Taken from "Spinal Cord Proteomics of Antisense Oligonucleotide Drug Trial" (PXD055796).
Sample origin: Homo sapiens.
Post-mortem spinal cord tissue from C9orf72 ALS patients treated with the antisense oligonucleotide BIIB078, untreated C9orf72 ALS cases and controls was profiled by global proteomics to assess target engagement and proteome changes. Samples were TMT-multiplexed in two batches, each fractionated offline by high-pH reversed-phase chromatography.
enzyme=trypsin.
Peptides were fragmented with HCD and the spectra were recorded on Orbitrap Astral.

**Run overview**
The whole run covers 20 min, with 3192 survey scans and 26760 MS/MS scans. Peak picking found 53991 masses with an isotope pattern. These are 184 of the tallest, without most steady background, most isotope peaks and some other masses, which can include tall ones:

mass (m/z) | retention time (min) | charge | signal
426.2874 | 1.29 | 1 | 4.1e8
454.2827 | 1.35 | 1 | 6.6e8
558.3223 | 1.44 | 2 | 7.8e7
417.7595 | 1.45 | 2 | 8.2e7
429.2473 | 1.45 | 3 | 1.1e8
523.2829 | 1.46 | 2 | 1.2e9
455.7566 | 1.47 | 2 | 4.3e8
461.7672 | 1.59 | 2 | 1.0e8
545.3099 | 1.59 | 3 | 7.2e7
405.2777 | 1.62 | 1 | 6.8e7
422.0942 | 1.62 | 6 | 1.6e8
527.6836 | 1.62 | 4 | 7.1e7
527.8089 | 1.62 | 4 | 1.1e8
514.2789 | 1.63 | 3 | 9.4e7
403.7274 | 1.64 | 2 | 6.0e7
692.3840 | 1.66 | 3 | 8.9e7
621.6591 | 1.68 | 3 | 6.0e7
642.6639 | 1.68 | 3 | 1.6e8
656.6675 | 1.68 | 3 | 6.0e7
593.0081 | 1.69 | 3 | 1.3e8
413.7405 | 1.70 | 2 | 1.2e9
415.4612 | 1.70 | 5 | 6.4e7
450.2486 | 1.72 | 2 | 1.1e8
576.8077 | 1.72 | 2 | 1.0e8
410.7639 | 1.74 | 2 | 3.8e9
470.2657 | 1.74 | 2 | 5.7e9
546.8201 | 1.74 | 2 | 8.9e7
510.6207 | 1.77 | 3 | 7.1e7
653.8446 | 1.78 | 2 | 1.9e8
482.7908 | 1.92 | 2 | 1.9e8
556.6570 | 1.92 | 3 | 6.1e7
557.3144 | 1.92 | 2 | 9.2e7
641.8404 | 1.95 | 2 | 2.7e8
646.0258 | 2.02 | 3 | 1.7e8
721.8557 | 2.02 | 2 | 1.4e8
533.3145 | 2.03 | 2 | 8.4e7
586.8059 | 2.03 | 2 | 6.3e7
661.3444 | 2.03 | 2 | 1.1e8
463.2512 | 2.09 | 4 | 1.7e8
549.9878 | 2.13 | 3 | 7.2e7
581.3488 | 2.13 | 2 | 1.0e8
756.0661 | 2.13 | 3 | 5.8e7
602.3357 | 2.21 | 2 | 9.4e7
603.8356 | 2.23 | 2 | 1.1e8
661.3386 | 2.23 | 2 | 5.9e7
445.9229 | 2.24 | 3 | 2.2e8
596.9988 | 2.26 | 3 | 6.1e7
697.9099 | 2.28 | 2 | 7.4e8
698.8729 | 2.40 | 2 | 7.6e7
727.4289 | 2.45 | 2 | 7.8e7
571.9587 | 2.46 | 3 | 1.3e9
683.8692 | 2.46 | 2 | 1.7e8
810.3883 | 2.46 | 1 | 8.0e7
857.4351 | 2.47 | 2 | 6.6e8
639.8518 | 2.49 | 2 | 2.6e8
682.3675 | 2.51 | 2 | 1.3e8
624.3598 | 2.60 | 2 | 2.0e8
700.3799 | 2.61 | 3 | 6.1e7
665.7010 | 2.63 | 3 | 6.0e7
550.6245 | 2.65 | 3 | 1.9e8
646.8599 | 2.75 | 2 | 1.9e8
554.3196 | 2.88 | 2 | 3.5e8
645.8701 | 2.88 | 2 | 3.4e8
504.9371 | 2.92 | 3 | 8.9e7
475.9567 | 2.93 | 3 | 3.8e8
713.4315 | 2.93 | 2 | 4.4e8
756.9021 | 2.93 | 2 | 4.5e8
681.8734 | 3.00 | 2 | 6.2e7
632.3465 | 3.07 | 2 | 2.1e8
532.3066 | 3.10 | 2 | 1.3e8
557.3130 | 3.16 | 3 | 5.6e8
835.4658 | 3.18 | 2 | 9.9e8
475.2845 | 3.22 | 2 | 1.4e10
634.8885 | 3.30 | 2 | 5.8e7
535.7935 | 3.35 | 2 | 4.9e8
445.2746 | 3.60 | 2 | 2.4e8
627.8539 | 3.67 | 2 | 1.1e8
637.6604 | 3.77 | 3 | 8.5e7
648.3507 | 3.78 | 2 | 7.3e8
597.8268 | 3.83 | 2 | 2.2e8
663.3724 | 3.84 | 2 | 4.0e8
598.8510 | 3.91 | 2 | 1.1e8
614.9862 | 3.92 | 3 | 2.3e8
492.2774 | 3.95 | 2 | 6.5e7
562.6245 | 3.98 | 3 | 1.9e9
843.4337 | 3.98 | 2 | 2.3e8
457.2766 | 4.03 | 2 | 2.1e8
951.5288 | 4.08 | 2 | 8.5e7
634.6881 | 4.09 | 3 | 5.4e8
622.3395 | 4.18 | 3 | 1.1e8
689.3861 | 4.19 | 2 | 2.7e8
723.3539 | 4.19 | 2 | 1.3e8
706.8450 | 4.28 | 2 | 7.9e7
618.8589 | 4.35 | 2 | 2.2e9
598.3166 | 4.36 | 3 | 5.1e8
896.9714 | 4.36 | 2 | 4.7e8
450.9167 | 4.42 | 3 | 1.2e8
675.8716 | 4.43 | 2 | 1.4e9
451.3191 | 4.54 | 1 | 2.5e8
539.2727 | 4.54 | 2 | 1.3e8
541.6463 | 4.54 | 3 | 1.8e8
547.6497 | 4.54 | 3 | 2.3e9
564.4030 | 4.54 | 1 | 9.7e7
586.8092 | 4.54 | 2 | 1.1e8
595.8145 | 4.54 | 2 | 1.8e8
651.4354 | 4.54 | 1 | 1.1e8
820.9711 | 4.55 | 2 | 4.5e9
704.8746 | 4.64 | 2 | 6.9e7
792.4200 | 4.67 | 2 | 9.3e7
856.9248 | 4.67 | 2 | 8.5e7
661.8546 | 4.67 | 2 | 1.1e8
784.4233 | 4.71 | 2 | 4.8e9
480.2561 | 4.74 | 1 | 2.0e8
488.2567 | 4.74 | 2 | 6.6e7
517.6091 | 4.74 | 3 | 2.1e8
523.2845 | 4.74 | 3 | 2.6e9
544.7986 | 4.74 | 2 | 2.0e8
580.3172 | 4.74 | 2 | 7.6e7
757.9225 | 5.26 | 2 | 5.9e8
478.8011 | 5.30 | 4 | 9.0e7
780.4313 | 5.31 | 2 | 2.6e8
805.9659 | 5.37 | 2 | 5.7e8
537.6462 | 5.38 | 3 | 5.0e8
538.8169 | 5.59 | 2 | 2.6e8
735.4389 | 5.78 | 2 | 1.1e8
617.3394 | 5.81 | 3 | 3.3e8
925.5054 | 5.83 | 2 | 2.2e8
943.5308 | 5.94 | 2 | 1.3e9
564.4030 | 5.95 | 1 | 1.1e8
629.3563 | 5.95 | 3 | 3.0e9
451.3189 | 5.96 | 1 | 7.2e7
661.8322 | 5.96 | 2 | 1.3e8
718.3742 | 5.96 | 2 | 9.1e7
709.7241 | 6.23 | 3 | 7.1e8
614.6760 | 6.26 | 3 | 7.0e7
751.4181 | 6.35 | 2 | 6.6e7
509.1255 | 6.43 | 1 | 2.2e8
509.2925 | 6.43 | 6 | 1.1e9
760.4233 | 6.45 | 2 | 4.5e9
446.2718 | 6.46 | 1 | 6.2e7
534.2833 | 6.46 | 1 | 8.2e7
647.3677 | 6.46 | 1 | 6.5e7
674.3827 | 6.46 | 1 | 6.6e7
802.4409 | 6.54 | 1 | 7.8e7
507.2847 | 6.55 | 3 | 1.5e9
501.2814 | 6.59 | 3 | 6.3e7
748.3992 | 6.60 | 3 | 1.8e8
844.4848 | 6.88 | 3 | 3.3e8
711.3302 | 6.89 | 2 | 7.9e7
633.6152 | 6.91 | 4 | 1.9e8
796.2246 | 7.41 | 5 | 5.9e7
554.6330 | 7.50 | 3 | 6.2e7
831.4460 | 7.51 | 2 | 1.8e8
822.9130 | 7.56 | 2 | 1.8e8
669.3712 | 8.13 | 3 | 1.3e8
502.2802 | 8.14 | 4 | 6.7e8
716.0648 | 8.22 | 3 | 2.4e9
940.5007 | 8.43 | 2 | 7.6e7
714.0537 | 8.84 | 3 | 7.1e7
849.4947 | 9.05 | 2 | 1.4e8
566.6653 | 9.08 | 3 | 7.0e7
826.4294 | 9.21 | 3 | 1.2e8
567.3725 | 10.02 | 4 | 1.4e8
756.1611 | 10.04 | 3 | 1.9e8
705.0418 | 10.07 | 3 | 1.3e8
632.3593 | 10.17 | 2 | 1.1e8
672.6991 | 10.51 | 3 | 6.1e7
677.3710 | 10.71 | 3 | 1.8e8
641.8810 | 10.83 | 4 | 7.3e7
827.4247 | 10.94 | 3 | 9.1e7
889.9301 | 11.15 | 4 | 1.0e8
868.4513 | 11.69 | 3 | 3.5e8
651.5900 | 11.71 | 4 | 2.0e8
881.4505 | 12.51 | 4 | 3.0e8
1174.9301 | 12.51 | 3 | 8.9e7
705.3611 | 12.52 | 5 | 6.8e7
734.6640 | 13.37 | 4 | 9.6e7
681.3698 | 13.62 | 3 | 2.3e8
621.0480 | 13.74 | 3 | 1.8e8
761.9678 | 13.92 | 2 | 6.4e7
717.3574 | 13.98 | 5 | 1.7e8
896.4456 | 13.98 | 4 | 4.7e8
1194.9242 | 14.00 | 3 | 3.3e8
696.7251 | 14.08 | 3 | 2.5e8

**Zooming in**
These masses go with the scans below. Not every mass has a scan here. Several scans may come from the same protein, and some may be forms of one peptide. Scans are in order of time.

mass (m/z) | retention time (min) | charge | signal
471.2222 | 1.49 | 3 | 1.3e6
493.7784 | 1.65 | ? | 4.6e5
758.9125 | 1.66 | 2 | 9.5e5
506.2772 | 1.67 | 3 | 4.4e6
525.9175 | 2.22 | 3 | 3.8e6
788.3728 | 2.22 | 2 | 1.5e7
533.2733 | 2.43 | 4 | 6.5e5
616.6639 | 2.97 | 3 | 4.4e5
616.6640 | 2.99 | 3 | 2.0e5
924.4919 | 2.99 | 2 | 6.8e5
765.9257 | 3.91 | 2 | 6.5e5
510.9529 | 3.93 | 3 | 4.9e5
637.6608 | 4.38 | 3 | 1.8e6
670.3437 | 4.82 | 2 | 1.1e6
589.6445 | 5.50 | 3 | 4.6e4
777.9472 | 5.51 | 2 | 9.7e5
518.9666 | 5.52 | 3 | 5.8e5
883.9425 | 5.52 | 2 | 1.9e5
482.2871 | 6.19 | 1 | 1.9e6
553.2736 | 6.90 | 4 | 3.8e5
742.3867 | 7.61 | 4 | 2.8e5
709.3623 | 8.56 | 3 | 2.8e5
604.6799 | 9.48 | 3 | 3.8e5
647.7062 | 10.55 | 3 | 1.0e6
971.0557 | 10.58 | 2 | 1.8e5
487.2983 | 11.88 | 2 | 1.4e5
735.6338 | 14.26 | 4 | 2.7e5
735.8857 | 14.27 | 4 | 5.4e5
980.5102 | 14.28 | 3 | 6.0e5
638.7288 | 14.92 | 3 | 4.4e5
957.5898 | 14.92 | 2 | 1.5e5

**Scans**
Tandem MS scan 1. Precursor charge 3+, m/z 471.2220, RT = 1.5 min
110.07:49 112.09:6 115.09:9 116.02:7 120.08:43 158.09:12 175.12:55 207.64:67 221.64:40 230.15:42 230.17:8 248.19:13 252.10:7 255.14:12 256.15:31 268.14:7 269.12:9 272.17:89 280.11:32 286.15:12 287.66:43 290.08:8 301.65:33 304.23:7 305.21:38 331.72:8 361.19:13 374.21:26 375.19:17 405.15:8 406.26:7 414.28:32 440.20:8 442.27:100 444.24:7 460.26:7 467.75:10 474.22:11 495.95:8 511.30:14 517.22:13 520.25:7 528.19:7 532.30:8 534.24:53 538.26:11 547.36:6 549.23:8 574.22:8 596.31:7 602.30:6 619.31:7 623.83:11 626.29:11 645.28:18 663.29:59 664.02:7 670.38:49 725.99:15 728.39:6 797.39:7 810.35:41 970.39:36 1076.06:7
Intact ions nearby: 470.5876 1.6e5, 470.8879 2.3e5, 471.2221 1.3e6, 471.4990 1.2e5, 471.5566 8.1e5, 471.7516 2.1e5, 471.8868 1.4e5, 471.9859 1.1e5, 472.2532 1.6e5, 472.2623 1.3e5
Proposed peptides:
* (tmtpro)-HC(cam)FEC(cam)AQR: very high, 99%
Protein: Arf-GAP domain and FG repeat-containing protein 2 (AGFG2, O95081)
Ion assignments: 110.07 H immonium; 112.09 R-NH3 immonium; 120.08 F immonium; 158.09 y1-NH3; 175.12 y1; 221.64 b1++; 286.15 y2-NH3; 290.08 internal EC(cam); 301.65 b2++; 305.21 cleaved tag; 374.21 y3; 375.19 b3++; 414.28 a1; 442.27 b1; 517.22 y4-NH3; 534.24 y4; 602.30 b2; 645.28 y5-H2O; 663.29 y5; 810.35 y6; 970.39 y7

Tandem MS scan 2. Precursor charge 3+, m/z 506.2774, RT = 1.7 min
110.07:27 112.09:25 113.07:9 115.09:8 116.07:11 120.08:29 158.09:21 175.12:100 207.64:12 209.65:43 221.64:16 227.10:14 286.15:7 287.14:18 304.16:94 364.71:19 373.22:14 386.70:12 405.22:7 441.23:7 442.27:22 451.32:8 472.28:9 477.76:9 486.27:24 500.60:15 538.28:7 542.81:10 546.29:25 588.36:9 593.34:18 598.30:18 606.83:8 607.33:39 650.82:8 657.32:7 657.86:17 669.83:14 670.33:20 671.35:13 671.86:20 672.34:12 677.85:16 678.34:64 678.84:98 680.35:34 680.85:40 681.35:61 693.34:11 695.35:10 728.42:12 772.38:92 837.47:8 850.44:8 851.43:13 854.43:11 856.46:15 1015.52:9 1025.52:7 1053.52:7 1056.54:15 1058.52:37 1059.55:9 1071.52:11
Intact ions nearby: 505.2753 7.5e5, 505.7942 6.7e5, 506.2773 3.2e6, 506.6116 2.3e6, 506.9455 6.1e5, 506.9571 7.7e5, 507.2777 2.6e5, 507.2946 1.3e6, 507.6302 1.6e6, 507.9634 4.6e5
Proposed peptides:
* (tmtpro)-HFRPELEER: very high, 99%
Protein: NADH dehydrogenase [ubiquinone] flavoprotein 1, mitochondrial (NDUFV1, P49821)
Ion assignments: 110.07 H immonium; 112.09 R-NH3 immonium; 120.08 F immonium; 158.09 y1-NH3; 175.12 y1; 221.64 b1++; 227.10 internal PE; 286.15 y2-H2O; 287.14 y2-NH3; 304.16 y2; 364.71 b3-NH3++; 373.22 b3++; 386.70 y6++; 442.27 b1; 477.76 b5-NH3++; 486.27 b5++; 500.60 prec-NH3+++; 538.28 y8++; 542.81 b6++; 546.29 y4; 607.33 b7++; 657.32 y5-H2O; 671.86 b8++; 728.42 b3-NH3; 772.38 y6; 1058.52 y8-NH3

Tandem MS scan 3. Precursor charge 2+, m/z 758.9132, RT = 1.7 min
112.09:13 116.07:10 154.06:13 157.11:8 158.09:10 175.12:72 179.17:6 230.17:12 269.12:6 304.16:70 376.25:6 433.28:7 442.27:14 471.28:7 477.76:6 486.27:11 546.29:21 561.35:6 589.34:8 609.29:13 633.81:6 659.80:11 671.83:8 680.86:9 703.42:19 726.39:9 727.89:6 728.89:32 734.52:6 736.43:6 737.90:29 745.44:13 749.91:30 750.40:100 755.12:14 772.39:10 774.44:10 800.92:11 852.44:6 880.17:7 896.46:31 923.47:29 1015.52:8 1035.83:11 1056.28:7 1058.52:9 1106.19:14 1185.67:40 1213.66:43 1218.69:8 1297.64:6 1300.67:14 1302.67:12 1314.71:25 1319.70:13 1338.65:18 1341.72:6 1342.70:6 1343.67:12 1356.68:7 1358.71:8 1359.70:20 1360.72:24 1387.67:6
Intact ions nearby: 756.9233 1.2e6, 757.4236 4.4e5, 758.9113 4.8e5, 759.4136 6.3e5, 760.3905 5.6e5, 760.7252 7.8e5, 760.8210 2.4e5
Same neutral mass as scan 2, at another charge and at about the same time. Shared peaks include that scan's b1, b5++, y1, y2, y4 and y6.
Proposed peptides:
* (tmtpro)-HFRPELEER: very high, 98%
Protein: NADH dehydrogenase [ubiquinone] flavoprotein 1, mitochondrial (NDUFV1, P49821)
Ion assignments: 112.09 R-NH3 immonium; 157.11 y1-H2O; 158.09 y1-NH3; 175.12 y1; 304.16 y2; 442.27 b1; 477.76 b5-NH3++; 486.27 b5++; 546.29 y4; 561.35 a2; 589.34 b2; 745.44 b3; 749.91 prec-H2O++; 750.40 prec-NH3++; 772.39 y6; 1058.52 y8-NH3; 1185.67 a7; 1213.66 b7; 1314.71 a8; 1342.70 b8

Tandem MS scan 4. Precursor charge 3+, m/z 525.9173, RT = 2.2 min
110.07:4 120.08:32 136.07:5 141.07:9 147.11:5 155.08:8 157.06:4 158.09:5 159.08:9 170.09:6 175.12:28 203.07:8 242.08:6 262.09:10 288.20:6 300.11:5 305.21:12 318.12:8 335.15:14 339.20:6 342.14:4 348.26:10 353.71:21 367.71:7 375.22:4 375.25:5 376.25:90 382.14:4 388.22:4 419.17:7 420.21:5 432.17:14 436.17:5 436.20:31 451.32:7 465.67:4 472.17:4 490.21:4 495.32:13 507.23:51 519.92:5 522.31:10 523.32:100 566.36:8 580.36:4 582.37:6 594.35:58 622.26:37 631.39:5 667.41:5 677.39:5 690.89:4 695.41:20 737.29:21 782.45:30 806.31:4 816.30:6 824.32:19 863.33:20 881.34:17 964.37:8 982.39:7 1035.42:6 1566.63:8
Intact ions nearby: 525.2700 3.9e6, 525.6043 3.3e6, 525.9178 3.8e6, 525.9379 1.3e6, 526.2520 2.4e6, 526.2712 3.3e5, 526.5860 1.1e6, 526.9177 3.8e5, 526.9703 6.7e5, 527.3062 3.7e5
Proposed peptides:
* (tmtpro)-AFATGSDDATC(cam)R: very high, 99%
Protein: Guanine nucleotide-binding protein subunit beta-4 (GNB4, Q9HAV0) (or a close relative)
Ion assignments: 120.08 F immonium; 141.07 internal TG-H2O; 158.09 y1-NH3; 159.08 internal TG; 175.12 y1; 203.07 internal SD; 262.09 internal TC(cam); 305.21 cleaved tag; 318.12 y2-NH3; 335.15 y2; 348.26 a1; 376.25 b1; 419.17 y3-NH3; 432.17 y8-H2O++; 436.20 y3; 490.21 y4-NH3; 495.32 a2; 507.23 y4; 519.92 prec-H2O+++; 523.32 b2; 566.36 a3; 594.35 b3; 622.26 y5; 667.41 a4; 677.39 b4-H2O; 695.41 b4; 737.29 y6; 806.31 y7-H2O; 824.32 y7; 863.33 y8-H2O; 881.34 y8; 964.37 y9-H2O; 982.39 y9; 1035.42 y10-H2O

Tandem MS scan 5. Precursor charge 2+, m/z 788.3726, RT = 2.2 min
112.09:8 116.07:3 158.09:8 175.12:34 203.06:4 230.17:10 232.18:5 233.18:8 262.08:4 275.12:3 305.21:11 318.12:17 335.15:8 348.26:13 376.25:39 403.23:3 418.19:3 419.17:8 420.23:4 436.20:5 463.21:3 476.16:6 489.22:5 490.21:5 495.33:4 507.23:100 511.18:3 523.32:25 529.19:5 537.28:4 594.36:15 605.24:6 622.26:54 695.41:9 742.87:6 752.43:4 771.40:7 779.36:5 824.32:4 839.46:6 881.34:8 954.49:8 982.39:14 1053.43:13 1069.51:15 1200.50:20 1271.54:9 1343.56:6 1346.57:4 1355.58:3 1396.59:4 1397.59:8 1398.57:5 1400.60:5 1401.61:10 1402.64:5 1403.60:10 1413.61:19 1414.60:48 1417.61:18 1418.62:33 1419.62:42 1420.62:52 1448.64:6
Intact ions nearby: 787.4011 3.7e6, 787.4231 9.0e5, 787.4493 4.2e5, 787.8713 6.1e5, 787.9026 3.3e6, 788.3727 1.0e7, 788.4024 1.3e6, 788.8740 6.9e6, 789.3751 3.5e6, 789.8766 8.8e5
The same neutral mass as scan 4, at another charge and at about the same time. Recurring here: scan 4's y1, y2, y3, y4, y5, y7, y8 and y9.
Proposed peptides:
* (tmtpro)-AFATGSDDATC(cam)R: very high, 99%
Protein: Guanine nucleotide-binding protein subunit beta-4 (GNB4, Q9HAV0) (or a close relative)
Ion assignments: 112.09 R-NH3 immonium; 158.09 y1-NH3; 175.12 y1; 262.08 internal TC(cam); 305.21 cleaved tag; 318.12 y2-NH3; 335.15 y2; 348.26 a1; 376.25 b1; 418.19 y3-H2O; 419.17 y3-NH3; 436.20 y3; 489.22 y4-H2O; 490.21 y4-NH3; 495.33 a2; 507.23 y4; 523.32 b2; 594.36 b3; 622.26 y5; 695.41 b4; 752.43 b5; 779.36 prec-H2O++; 824.32 y7; 839.46 b6; 881.34 y8; 954.49 b7; 982.39 y9; 1053.43 y10; 1069.51 b8; 1200.50 y11

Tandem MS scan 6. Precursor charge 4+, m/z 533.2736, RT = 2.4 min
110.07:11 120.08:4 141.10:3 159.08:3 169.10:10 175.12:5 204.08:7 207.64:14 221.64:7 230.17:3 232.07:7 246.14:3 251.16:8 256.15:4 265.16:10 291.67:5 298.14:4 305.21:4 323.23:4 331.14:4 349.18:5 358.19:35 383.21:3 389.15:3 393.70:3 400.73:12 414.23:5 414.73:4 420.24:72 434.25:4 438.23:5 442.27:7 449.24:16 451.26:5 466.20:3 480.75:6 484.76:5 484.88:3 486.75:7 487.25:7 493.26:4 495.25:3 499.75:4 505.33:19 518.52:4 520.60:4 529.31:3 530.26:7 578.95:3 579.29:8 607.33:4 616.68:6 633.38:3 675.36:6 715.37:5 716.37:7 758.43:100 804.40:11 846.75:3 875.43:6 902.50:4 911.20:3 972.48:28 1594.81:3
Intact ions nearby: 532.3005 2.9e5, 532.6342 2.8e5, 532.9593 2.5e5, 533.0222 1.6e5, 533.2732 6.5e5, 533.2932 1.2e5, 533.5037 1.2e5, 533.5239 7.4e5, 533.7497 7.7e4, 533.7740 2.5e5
Proposed peptides:
* (tmtpro)-HSADIC(cam)AVPAESHIYR: very high, 99%
Protein: Leukocyte antigen CD37 (CD37, P11049)
Ion assignments: 110.07 H immonium; 175.12 y1; 221.64 b1++; 256.15 b2-H2O++; 265.16 b2++; 291.67 b3-H2O++; 298.14 internal PAE; 305.21 cleaved tag; 331.14 internal C(cam)AV; 349.18 b4-H2O++; 358.19 b4++; 389.15 internal DIC(cam); 393.70 y6-H2O++; 414.73 b5++; 438.23 y7++; 442.27 b1; 451.26 y3; 486.75 y8++; 529.31 b2; 530.26 b7++; 675.36 y5; 715.37 b4; 804.40 y6; 875.43 y7; 972.48 y8

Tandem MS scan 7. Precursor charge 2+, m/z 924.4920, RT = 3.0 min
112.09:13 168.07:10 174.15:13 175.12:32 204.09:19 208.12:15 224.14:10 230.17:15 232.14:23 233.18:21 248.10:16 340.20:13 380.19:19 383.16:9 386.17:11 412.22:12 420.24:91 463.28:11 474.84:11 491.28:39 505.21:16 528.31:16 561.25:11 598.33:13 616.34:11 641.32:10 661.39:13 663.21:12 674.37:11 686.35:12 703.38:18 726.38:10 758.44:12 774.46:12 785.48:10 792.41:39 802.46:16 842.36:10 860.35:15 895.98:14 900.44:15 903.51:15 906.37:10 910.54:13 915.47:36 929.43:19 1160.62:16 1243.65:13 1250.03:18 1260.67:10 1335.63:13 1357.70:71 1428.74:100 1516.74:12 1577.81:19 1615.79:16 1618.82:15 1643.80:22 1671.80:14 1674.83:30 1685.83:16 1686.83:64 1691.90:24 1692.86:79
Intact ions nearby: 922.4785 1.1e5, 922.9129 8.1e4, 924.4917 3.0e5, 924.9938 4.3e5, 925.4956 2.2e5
Proposed peptides:
* (tmtpro)-DAPTIQQSSPGSSLR: very high, 99%
Protein: Sialidase-3 (NEU3, Q9UQ49)
Ion assignments: 112.09 R-NH3 immonium; 175.12 y1; 420.24 b1; 463.28 a2; 491.28 b2; 598.33 y6-H2O; 616.34 y6; 686.35 y7-NH3; 703.38 y7; 774.46 a5; 802.46 b5; 900.44 y9-H2O; 1243.65 y12-NH3; 1260.67 y12; 1357.70 y13; 1428.74 y14

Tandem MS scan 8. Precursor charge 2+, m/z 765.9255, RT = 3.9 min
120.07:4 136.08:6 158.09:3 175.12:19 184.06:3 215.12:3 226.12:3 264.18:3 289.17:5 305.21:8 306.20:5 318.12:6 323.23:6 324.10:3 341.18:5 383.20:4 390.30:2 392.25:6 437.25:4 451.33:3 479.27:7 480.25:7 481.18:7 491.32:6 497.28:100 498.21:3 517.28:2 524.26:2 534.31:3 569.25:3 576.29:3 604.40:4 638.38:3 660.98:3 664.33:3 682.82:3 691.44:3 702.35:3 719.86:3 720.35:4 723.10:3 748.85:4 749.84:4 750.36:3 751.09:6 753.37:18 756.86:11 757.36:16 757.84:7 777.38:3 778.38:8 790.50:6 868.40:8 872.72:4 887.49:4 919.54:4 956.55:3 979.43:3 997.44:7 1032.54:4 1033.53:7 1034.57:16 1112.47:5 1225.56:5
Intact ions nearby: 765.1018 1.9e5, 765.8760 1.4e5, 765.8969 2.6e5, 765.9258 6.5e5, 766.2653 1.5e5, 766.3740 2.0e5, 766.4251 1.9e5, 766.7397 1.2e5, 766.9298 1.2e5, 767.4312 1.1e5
Proposed peptides:
* (tmtpro)-SVISVEDPPQR: very high, 99%
Protein: Electron transfer flavoprotein subunit beta (ETFB, P38117)
Ion assignments: 158.09 y1-NH3; 175.12 y1; 226.12 internal PQ; 305.21 cleaved tag; 383.20 y3-NH3; 392.25 b1; 479.27 y4-H2O; 480.25 y4-NH3; 491.32 b2; 497.28 y4; 604.40 b3; 691.44 b4; 790.50 b5; 919.54 b6; 1034.57 b7

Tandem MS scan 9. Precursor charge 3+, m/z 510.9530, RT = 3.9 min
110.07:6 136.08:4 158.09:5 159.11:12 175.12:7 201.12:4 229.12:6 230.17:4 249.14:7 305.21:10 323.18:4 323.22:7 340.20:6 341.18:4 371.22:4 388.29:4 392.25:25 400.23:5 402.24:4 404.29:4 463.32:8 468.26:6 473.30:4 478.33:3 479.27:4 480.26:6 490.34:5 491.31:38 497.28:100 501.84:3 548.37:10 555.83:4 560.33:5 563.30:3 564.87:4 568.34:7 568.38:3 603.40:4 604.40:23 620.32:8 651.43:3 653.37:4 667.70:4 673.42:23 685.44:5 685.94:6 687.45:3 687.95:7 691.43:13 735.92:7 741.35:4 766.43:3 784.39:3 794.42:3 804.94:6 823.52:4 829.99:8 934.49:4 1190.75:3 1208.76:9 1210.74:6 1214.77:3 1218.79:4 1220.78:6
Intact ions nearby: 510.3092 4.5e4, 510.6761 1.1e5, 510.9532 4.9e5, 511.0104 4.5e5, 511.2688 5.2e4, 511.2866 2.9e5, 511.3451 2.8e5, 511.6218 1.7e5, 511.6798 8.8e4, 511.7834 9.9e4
The same neutral mass as scan 8, in a different charge state and at about the same time. Recurring here: that scan's b1, b2, b3, b4, y1 and y4.
Proposed peptides:
* (tmtpro)-SVISVEDPPQR: very high, 99%
Protein: Electron transfer flavoprotein subunit beta (ETFB, P38117)
Ion assignments: 158.09 y1-NH3; 175.12 y1; 201.12 internal IS; 229.12 internal VE; 249.14 y4++; 305.21 cleaved tag; 392.25 b1; 400.23 y3; 463.32 a2; 473.30 b2-H2O; 479.27 y4-H2O; 480.26 y4-NH3; 491.31 b2; 497.28 y4; 604.40 b3; 673.42 b4-H2O; 691.43 b4; 741.35 y6

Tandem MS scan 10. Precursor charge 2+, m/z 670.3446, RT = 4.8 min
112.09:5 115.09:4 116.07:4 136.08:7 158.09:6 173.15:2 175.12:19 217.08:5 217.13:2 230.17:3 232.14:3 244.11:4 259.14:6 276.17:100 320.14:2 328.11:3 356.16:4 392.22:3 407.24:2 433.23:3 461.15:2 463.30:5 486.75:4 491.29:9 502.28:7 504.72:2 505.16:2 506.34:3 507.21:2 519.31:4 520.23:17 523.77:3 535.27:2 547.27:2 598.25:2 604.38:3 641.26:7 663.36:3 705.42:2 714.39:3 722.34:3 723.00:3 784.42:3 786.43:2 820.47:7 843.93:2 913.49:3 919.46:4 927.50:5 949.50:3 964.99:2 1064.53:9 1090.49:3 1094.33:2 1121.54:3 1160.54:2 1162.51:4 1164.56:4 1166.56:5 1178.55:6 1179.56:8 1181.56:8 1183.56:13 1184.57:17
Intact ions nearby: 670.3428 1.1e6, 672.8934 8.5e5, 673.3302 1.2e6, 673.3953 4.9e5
Proposed peptides:
* (tmtpro)-WLTDEDTR: very high, 99%
Protein: Protein OS-9 (OS9, Q13438)
Ion assignments: 112.09 R-NH3 immonium; 158.09 y1-NH3; 175.12 y1; 217.08 internal TD; 259.14 y2-NH3; 276.17 y2; 461.15 internal TDED; 463.30 a1; 491.29 b1; 520.23 y4; 604.38 b2; 705.42 b3; 949.50 b5; 1064.53 b6

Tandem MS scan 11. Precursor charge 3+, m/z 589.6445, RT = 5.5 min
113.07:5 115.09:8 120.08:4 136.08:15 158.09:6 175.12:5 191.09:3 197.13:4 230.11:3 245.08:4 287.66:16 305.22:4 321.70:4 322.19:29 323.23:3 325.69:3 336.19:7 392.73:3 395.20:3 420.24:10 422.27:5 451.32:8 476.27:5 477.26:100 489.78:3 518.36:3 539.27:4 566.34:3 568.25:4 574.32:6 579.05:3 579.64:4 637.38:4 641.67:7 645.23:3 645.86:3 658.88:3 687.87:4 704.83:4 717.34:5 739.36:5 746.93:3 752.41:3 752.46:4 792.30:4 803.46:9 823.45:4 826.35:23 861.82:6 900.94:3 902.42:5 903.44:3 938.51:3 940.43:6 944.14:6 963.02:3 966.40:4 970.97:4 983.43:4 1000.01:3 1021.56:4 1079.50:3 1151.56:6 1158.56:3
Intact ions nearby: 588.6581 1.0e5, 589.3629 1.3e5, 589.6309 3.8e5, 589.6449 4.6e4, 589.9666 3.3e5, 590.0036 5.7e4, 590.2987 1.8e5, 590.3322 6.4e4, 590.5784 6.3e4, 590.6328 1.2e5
Proposed peptides:
* (tmtpro)-DGPPLRGSNMDFR picked at isotope +1: high, 85%
* none of these: very low, 15%
Protein: Eukaryotic translation initiation factor 4H (EIF4H, Q15056)
Ion assignments: 120.08 F immonium; 158.09 y1-NH3; 175.12 y1; 305.22 cleaved tag; 322.19 y2; 420.24 b1; 477.26 b2; 568.25 y4; 574.32 b3; 826.35 y7

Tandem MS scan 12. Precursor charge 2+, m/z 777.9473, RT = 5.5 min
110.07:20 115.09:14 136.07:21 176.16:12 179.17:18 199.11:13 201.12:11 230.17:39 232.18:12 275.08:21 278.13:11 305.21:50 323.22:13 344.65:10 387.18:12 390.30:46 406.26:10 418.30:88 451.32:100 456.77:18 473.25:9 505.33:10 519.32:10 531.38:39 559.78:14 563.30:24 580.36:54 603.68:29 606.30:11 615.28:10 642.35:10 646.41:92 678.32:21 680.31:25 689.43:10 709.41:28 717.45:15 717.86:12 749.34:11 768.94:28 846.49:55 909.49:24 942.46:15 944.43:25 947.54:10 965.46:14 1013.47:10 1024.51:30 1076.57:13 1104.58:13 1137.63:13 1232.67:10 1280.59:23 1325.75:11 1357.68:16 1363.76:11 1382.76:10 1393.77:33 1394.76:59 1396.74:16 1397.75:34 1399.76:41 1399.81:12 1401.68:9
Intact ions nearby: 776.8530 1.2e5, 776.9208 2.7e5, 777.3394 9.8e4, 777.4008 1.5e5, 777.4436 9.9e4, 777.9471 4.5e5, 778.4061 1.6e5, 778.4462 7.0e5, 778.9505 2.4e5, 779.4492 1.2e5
Proposed peptides:
* (tmtpro)-LIDAEEEK(tmtpro): very high, 99%
Protein: Rab GTPase-activating protein 1 (RABGAP1, Q9Y3P9)
Ion assignments: 305.21 cleaved tag; 390.30 a1; 418.30 b1; 451.32 y1; 531.38 b2; 580.36 y2; 646.41 b3; 709.41 y3; 717.45 b4; 768.94 prec-H2O++; 846.49 b5; 909.49 y5; 1024.51 y6; 1076.57 a7; 1104.58 b7

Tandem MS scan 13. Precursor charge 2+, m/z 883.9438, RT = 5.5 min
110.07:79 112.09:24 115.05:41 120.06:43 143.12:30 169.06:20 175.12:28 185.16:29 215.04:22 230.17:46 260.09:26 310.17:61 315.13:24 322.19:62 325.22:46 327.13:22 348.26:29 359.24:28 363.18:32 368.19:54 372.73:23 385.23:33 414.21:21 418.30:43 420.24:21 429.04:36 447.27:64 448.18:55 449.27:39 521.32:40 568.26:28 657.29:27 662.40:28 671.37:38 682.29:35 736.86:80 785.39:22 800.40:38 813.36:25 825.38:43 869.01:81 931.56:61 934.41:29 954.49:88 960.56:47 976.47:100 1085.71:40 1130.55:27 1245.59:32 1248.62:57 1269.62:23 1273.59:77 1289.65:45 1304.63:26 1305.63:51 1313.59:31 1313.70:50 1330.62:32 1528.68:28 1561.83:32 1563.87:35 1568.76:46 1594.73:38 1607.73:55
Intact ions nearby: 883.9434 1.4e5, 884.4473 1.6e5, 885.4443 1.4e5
Proposed peptides:
* (tmtpro)-DGPPLRGSN(deam)MDFR: low, 50%
* none of these: low, 50%
Protein: Eukaryotic translation initiation factor 4H (EIF4H, Q15056), if the peptide is right
Ion assignments: 112.09 R-NH3 immonium; 175.12 y1; 322.19 y2; 420.24 b1; 449.27 a2; 568.26 y4; 671.37 b4; 1273.59 y11-NH3; 1330.62 y12-NH3

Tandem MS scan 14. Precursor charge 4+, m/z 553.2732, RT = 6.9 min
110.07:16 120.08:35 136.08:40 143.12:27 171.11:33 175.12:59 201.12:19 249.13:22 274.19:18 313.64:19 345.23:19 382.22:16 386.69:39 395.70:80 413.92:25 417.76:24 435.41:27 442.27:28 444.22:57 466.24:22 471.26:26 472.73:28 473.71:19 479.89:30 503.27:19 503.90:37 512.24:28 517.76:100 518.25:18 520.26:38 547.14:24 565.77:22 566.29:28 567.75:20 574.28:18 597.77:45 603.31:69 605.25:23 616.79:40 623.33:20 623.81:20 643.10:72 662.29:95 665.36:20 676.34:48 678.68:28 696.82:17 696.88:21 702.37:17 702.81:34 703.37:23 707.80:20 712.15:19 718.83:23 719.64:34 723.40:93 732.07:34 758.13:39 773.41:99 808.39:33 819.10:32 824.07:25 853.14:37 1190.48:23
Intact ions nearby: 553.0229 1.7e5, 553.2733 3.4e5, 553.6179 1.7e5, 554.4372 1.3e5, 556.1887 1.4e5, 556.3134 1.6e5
Proposed peptides:
* (tmtpro)-HSM(ox)NPFC(cam)EIAVEEAVR picked at isotope +1: very high, 99%
Protein: Electron transfer flavoprotein subunit beta (ETFB, P38117)
Ion assignments: 110.07 H immonium; 120.08 F immonium; 175.12 y1; 274.19 y2; 345.23 y3; 386.69 b4-H2O++; 395.70 b4++; 442.27 b1; 444.22 b5++; 517.76 b6++; 597.77 b7++; 603.31 y5; 662.29 b8++; 676.34 b3; 702.37 y6; 703.37 y6 M+1; 718.83 b9++; 773.41 y7

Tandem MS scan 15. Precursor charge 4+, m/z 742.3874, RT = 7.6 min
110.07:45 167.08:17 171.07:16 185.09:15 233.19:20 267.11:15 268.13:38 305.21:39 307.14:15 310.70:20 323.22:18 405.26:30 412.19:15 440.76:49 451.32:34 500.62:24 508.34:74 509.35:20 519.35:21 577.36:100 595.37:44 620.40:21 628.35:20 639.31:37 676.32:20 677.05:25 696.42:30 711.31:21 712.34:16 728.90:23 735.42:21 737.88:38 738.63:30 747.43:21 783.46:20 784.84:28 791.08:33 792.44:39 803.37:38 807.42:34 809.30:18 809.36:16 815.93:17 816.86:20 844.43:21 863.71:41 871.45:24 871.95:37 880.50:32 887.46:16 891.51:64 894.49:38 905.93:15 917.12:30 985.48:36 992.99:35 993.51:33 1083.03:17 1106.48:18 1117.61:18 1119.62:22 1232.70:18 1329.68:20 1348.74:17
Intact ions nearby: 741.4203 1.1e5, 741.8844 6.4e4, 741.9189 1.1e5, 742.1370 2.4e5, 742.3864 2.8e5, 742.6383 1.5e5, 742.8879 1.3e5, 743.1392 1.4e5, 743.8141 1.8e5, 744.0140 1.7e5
Proposed peptides:
* (tmtpro)-TLTDGVLDIN(deam)HEQENTPSTSGK(tmtpro) picked at isotope +1: moderate, 80%
* (tmtpro)-TLTDGVLDINHEQ(deam)ENTPSTSGK(tmtpro) picked at isotope +1: very low, 5%
* none of these: very low, 15%
Protein: Liprin-alpha-1 (PPFIA1, Q13136)
Ion assignments (first sequence): 110.07 H immonium; 167.08 internal PS-H2O; 185.09 internal PS; 267.11 internal HE; 305.21 cleaved tag; 440.76 y6++; 451.32 y1; 508.34 y2; 519.35 b2; 577.36 y3-H2O; 595.37 y3; 620.40 b3; 696.42 y4; 735.42 b4; 737.88 prec-NH3++++; 783.46 y5; 792.44 b5; 807.42 b12++; 871.45 b13++; 871.95 b13++ M+1; 880.50 y6; 891.51 b6; 992.99 b15++; 1083.03 b17-H2O++; 1119.62 b8; 1232.70 b9

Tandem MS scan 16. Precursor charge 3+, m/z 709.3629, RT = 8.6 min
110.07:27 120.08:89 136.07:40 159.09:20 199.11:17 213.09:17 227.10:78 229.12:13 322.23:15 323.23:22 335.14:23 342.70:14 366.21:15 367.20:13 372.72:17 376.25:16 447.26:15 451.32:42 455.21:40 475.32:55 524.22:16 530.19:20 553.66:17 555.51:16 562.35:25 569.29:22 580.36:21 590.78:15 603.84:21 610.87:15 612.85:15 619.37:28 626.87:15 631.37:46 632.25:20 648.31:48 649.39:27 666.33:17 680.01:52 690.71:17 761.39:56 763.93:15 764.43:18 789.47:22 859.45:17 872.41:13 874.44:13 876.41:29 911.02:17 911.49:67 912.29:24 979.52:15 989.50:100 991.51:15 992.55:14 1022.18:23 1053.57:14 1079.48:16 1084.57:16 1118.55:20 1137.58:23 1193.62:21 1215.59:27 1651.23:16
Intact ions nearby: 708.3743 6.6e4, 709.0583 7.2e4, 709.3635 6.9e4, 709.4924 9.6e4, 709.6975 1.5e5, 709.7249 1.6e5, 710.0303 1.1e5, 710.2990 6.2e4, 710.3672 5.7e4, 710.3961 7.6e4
Proposed peptides:
* (tmtpro)-AVSSFDPEIDLSNQSGR: very high, 99%
Protein: Receptor-type tyrosine-protein phosphatase mu (PTPRM, P28827)
Ion assignments: 120.08 F immonium; 376.25 b1; 455.21 internal DPEI; 475.32 b2; 562.35 b3; 631.37 b4-H2O; 648.31 y6; 649.39 b4; 761.39 y7; 876.41 y8; 911.49 b6; 989.50 y9; 1118.55 y10; 1137.58 b8; 1215.59 y11

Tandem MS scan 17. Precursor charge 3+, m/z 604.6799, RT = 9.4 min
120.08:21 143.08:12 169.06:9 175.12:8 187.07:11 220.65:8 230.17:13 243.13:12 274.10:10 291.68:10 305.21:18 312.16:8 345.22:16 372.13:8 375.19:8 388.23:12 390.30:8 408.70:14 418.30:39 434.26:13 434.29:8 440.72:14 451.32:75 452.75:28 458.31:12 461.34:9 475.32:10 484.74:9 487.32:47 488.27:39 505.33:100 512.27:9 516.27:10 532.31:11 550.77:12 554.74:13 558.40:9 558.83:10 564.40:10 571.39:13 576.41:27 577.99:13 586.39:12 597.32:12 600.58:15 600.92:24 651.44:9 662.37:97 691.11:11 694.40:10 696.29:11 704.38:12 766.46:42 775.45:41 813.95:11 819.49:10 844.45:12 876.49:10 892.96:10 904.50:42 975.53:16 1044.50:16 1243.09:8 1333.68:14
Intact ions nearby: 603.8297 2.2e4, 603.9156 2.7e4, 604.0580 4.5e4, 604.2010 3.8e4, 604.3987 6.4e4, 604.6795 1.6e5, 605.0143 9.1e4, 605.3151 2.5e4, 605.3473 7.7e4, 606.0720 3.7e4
Proposed peptides:
* (tmtpro)-ELDLEAADSLK(tmtpro): very high, 99%
Protein: Protein unc-13 homolog B (UNC13B, O14795)
Ion assignments: 274.10 internal ADS; 305.21 cleaved tag; 434.26 b1; 434.29 y1-NH3; 451.32 y1; 564.40 y2; 651.44 y3; 662.37 b3; 766.46 y4; 775.45 b4; 819.49 y5-H2O; 904.50 b5; 975.53 b6

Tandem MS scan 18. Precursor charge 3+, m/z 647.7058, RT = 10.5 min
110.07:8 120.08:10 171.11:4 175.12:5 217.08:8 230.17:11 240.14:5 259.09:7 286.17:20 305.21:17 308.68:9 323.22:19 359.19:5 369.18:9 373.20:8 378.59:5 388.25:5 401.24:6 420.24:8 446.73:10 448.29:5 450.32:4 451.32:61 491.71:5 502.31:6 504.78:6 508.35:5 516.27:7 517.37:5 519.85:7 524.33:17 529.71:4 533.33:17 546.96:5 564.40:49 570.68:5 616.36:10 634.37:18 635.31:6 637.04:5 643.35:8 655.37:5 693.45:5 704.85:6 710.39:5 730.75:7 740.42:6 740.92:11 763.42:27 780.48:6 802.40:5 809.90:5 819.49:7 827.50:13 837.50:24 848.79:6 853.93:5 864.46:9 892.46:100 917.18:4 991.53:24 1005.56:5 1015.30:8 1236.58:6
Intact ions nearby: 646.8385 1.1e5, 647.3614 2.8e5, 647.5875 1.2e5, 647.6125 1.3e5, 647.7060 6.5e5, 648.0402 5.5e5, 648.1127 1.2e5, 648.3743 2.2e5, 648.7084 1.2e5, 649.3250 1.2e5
Proposed peptides:
* (tmtpro)-DLTEEVIGSELK(tmtpro): very high, 99%
Protein: Sialidase-3 (NEU3, Q9UQ49)
Ion assignments: 171.11 internal IG; 217.08 internal SE; 259.09 internal EE; 305.21 cleaved tag; 420.24 b1; 451.32 y1; 533.33 b2; 564.40 y2; 616.36 b3-H2O; 634.37 b3; 693.45 y3; 763.42 b4; 780.48 y4; 819.49 y5-H2O; 837.50 y5; 864.46 a5; 892.46 b5; 991.53 b6

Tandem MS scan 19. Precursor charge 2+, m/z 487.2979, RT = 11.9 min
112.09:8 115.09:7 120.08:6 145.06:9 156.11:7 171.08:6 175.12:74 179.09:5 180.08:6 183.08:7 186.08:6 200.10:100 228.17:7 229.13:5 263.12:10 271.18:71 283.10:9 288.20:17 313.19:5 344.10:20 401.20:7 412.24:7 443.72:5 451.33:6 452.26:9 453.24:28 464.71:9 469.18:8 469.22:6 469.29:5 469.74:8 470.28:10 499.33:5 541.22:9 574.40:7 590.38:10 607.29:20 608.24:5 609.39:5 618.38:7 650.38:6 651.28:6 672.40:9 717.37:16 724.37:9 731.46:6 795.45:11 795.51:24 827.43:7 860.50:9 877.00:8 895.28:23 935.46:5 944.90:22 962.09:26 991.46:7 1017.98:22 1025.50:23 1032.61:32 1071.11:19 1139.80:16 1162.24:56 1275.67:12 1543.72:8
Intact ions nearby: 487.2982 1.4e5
Proposed peptides: unidentified

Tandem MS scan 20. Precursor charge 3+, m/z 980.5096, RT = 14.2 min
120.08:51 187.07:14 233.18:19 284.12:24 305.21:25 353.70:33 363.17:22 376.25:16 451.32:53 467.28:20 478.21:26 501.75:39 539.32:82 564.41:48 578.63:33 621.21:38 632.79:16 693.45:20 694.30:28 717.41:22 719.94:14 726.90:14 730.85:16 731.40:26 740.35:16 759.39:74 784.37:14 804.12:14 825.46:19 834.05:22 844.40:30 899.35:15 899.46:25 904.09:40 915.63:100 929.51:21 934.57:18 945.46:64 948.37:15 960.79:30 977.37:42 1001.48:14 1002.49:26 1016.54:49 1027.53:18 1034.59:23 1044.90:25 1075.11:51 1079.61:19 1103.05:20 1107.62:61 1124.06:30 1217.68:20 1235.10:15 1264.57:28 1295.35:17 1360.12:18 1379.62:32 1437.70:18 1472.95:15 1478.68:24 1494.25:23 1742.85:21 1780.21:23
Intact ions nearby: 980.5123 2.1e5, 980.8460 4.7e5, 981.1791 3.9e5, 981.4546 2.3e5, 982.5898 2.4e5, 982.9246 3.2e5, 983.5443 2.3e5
Proposed peptides:
* (tmtpro)-YAGYGEGFDDVIIQGDLEELK(tmtpro): very high, 99%
Protein: Apoptosis-inducing factor 3 (AIFM3, Q96NN9)
Ion assignments: 120.08 F immonium; 305.21 cleaved tag; 451.32 y1; 539.32 b2; 564.41 y2; 693.45 y3; 731.40 a4; 759.39 b4; 945.46 b6; 1002.49 b7; 1107.62 y7; 1217.68 y8-H2O; 1264.57 b9; 1379.62 b10; 1478.68 b11

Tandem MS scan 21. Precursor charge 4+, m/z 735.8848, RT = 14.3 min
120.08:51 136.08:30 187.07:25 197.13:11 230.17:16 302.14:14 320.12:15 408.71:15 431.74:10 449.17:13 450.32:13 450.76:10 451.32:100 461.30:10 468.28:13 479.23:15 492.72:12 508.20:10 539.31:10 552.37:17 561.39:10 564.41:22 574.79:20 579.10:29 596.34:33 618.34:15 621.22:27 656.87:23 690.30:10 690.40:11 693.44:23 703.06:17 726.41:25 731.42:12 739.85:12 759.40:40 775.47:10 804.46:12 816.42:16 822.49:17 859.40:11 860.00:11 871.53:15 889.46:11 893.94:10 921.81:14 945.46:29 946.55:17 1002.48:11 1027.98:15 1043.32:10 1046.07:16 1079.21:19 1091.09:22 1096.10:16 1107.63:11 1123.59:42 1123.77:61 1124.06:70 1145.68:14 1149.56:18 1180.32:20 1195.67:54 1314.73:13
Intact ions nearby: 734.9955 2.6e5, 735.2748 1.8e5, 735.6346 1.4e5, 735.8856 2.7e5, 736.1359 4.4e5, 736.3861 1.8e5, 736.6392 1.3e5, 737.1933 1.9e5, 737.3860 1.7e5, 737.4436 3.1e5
Proposed peptides:
* (tmtpro)-YAGYGEGFDDVIIQGDLEELK(tmtpro) picked at isotope +1: very high, 99%
Protein: Apoptosis-inducing factor 3 (AIFM3, Q96NN9)
Ion assignments: 120.08 F immonium; 136.08 Y immonium; 320.12 internal GFD; 449.17 internal EGFD; 451.32 y1; 468.28 b1; 539.31 b2; 564.41 y2; 596.34 b3; 618.34 y8++; 693.44 y3; 731.42 y10++; 759.40 b4; 816.42 b5; 822.49 y4; 945.46 b6; 1002.48 b7; 1107.63 y7; 1149.56 b8

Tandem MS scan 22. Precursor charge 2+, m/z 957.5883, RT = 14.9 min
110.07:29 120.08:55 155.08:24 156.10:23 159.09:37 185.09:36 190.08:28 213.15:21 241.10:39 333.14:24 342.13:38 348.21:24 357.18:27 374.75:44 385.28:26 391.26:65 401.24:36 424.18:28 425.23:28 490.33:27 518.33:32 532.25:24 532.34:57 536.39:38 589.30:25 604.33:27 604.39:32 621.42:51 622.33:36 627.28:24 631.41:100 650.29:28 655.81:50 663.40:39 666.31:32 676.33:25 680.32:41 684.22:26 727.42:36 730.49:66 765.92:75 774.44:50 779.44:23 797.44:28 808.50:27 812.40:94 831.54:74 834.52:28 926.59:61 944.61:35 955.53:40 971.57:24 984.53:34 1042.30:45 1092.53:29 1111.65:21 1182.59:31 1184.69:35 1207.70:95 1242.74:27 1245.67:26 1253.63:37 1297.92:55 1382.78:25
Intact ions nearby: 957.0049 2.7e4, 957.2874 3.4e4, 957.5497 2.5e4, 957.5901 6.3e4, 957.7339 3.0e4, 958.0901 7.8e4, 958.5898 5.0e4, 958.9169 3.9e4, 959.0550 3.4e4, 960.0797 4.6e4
Proposed peptides:
* (tmtpro)-NVLVTIYWLGK(tmtpro): very high, 99%
Protein: LIM and calponin homology domains-containing protein 1 (LIMCH1, Q9UPQ0)
Ion assignments: 159.09 W immonium; 391.26 a1; 490.33 a2; 518.33 b2; 604.39 y3-NH3; 621.42 y3; 631.41 b3; 730.49 b4; 831.54 b5; 926.59 b6-H2O; 944.61 b6; 1184.69 y7

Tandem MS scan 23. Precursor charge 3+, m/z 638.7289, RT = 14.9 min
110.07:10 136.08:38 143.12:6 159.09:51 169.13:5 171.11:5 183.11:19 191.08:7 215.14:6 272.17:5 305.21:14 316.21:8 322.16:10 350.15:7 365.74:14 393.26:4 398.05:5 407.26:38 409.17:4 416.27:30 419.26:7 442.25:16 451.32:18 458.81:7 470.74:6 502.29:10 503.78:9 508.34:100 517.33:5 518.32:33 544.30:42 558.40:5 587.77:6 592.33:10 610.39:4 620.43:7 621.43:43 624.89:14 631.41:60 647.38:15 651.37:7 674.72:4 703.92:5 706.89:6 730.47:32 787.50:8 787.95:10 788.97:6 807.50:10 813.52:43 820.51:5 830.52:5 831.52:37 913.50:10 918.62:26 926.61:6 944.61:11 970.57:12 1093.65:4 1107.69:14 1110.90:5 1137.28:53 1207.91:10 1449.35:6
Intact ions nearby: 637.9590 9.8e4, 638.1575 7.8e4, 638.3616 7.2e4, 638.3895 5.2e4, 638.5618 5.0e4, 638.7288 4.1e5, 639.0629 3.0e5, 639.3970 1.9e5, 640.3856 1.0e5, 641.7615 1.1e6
Same neutral mass as scan 22, at another charge and at about the same time. The peaks in common include scan 22's b2, b3, b4, b5, b6 and y3.
Proposed peptides:
* (tmtpro)-NVLVTIYWLGK(tmtpro): very high, 99%
Protein: LIM and calponin homology domains-containing protein 1 (LIMCH1, Q9UPQ0)
Ion assignments: 136.08 Y immonium; 143.12 internal LG-CO; 159.09 W immonium; 171.11 internal LG; 215.14 internal TI; 305.21 cleaved tag; 322.16 internal YW-CO; 350.15 internal YW; 419.26 b1; 451.32 y1; 508.34 y2; 518.32 b2; 621.43 y3; 631.41 b3; 730.47 b4; 807.50 y4; 813.52 b5-H2O; 831.52 b5; 926.61 b6-H2O; 944.61 b6; 970.57 y5; 1107.69 b7

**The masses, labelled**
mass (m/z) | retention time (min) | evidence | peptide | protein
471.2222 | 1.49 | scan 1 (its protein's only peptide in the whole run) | (tmtpro)-HC(cam)FEC(cam)AQR | AGFG2 (rests on one peptide)
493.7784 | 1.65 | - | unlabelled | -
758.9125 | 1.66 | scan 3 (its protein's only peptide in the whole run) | (tmtpro)-HFRPELEER | NDUFV1 (rests on one peptide)
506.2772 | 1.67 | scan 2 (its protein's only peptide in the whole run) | (tmtpro)-HFRPELEER | NDUFV1 (rests on one peptide)
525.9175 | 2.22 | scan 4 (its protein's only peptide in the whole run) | (tmtpro)-AFATGSDDATC(cam)R | GNB4 (or a close relative) (rests on one peptide)
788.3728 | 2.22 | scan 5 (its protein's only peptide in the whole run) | (tmtpro)-AFATGSDDATC(cam)R | GNB4 (or a close relative) (rests on one peptide)
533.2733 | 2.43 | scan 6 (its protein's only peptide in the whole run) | (tmtpro)-HSADIC(cam)AVPAESHIYR | CD37 (rests on one peptide)
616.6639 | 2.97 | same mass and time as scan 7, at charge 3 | (tmtpro)-DAPTIQQSSPGSSLR | NEU3
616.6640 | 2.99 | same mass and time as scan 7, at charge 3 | (tmtpro)-DAPTIQQSSPGSSLR | NEU3
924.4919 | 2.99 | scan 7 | (tmtpro)-DAPTIQQSSPGSSLR | NEU3
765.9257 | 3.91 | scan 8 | (tmtpro)-SVISVEDPPQR | ETFB
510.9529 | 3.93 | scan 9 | (tmtpro)-SVISVEDPPQR | ETFB
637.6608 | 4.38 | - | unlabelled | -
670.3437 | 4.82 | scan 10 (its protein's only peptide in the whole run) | (tmtpro)-WLTDEDTR | OS9 (rests on one peptide)
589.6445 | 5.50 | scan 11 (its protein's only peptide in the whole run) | (tmtpro)-DGPPLRGSNMDFR picked at isotope +1 | EIF4H (rests on one peptide)
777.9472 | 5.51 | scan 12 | (tmtpro)-LIDAEEEK(tmtpro) | RABGAP1
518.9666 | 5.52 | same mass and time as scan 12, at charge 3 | (tmtpro)-LIDAEEEK(tmtpro) | RABGAP1
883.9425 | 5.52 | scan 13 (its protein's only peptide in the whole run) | (tmtpro)-DGPPLRGSN(deam)MDFR (only a guess) | EIF4H, if the peptide is right (rests on one peptide)
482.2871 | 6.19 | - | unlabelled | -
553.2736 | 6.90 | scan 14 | (tmtpro)-HSM(ox)NPFC(cam)EIAVEEAVR picked at isotope +1 | ETFB
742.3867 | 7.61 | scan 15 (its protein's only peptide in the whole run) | (tmtpro)-TLTDGVLDIN(deam)HEQENTPSTSGK(tmtpro) picked at isotope +1 (uncertain) | PPFIA1 (rests on one peptide)
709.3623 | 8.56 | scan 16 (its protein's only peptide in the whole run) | (tmtpro)-AVSSFDPEIDLSNQSGR | PTPRM (rests on one peptide)
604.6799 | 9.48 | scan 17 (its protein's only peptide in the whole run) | (tmtpro)-ELDLEAADSLK(tmtpro) | UNC13B (rests on one peptide)
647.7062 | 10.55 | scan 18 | (tmtpro)-DLTEEVIGSELK(tmtpro) | NEU3
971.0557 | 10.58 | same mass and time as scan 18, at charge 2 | (tmtpro)-DLTEEVIGSELK(tmtpro) | NEU3
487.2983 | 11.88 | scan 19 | unlabelled | -
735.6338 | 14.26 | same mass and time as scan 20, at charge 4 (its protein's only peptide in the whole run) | (tmtpro)-YAGYGEGFDDVIIQGDLEELK(tmtpro) | AIFM3 (rests on one peptide)
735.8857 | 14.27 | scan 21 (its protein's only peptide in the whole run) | (tmtpro)-YAGYGEGFDDVIIQGDLEELK(tmtpro) picked at isotope +1 | AIFM3 (rests on one peptide)
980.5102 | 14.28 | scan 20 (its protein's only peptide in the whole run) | (tmtpro)-YAGYGEGFDDVIIQGDLEELK(tmtpro) | AIFM3 (rests on one peptide)
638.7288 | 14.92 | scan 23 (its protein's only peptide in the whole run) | (tmtpro)-NVLVTIYWLGK(tmtpro) | LIMCH1 (rests on one peptide)
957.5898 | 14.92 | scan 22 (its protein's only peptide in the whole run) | (tmtpro)-NVLVTIYWLGK(tmtpro) | LIMCH1 (rests on one peptide)

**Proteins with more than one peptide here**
- Scans 7 and 18: 2 peptides of Sialidase-3 (NEU3, Q9UQ49). These scans cover residues 143-154 and 302-316 of its 428 residues.
- Scans 8, 9 and 14: 2 peptides of Electron transfer flavoprotein subunit beta (ETFB, P38117). These scans cover residues 36-51 and 223-233 of its 255 residues.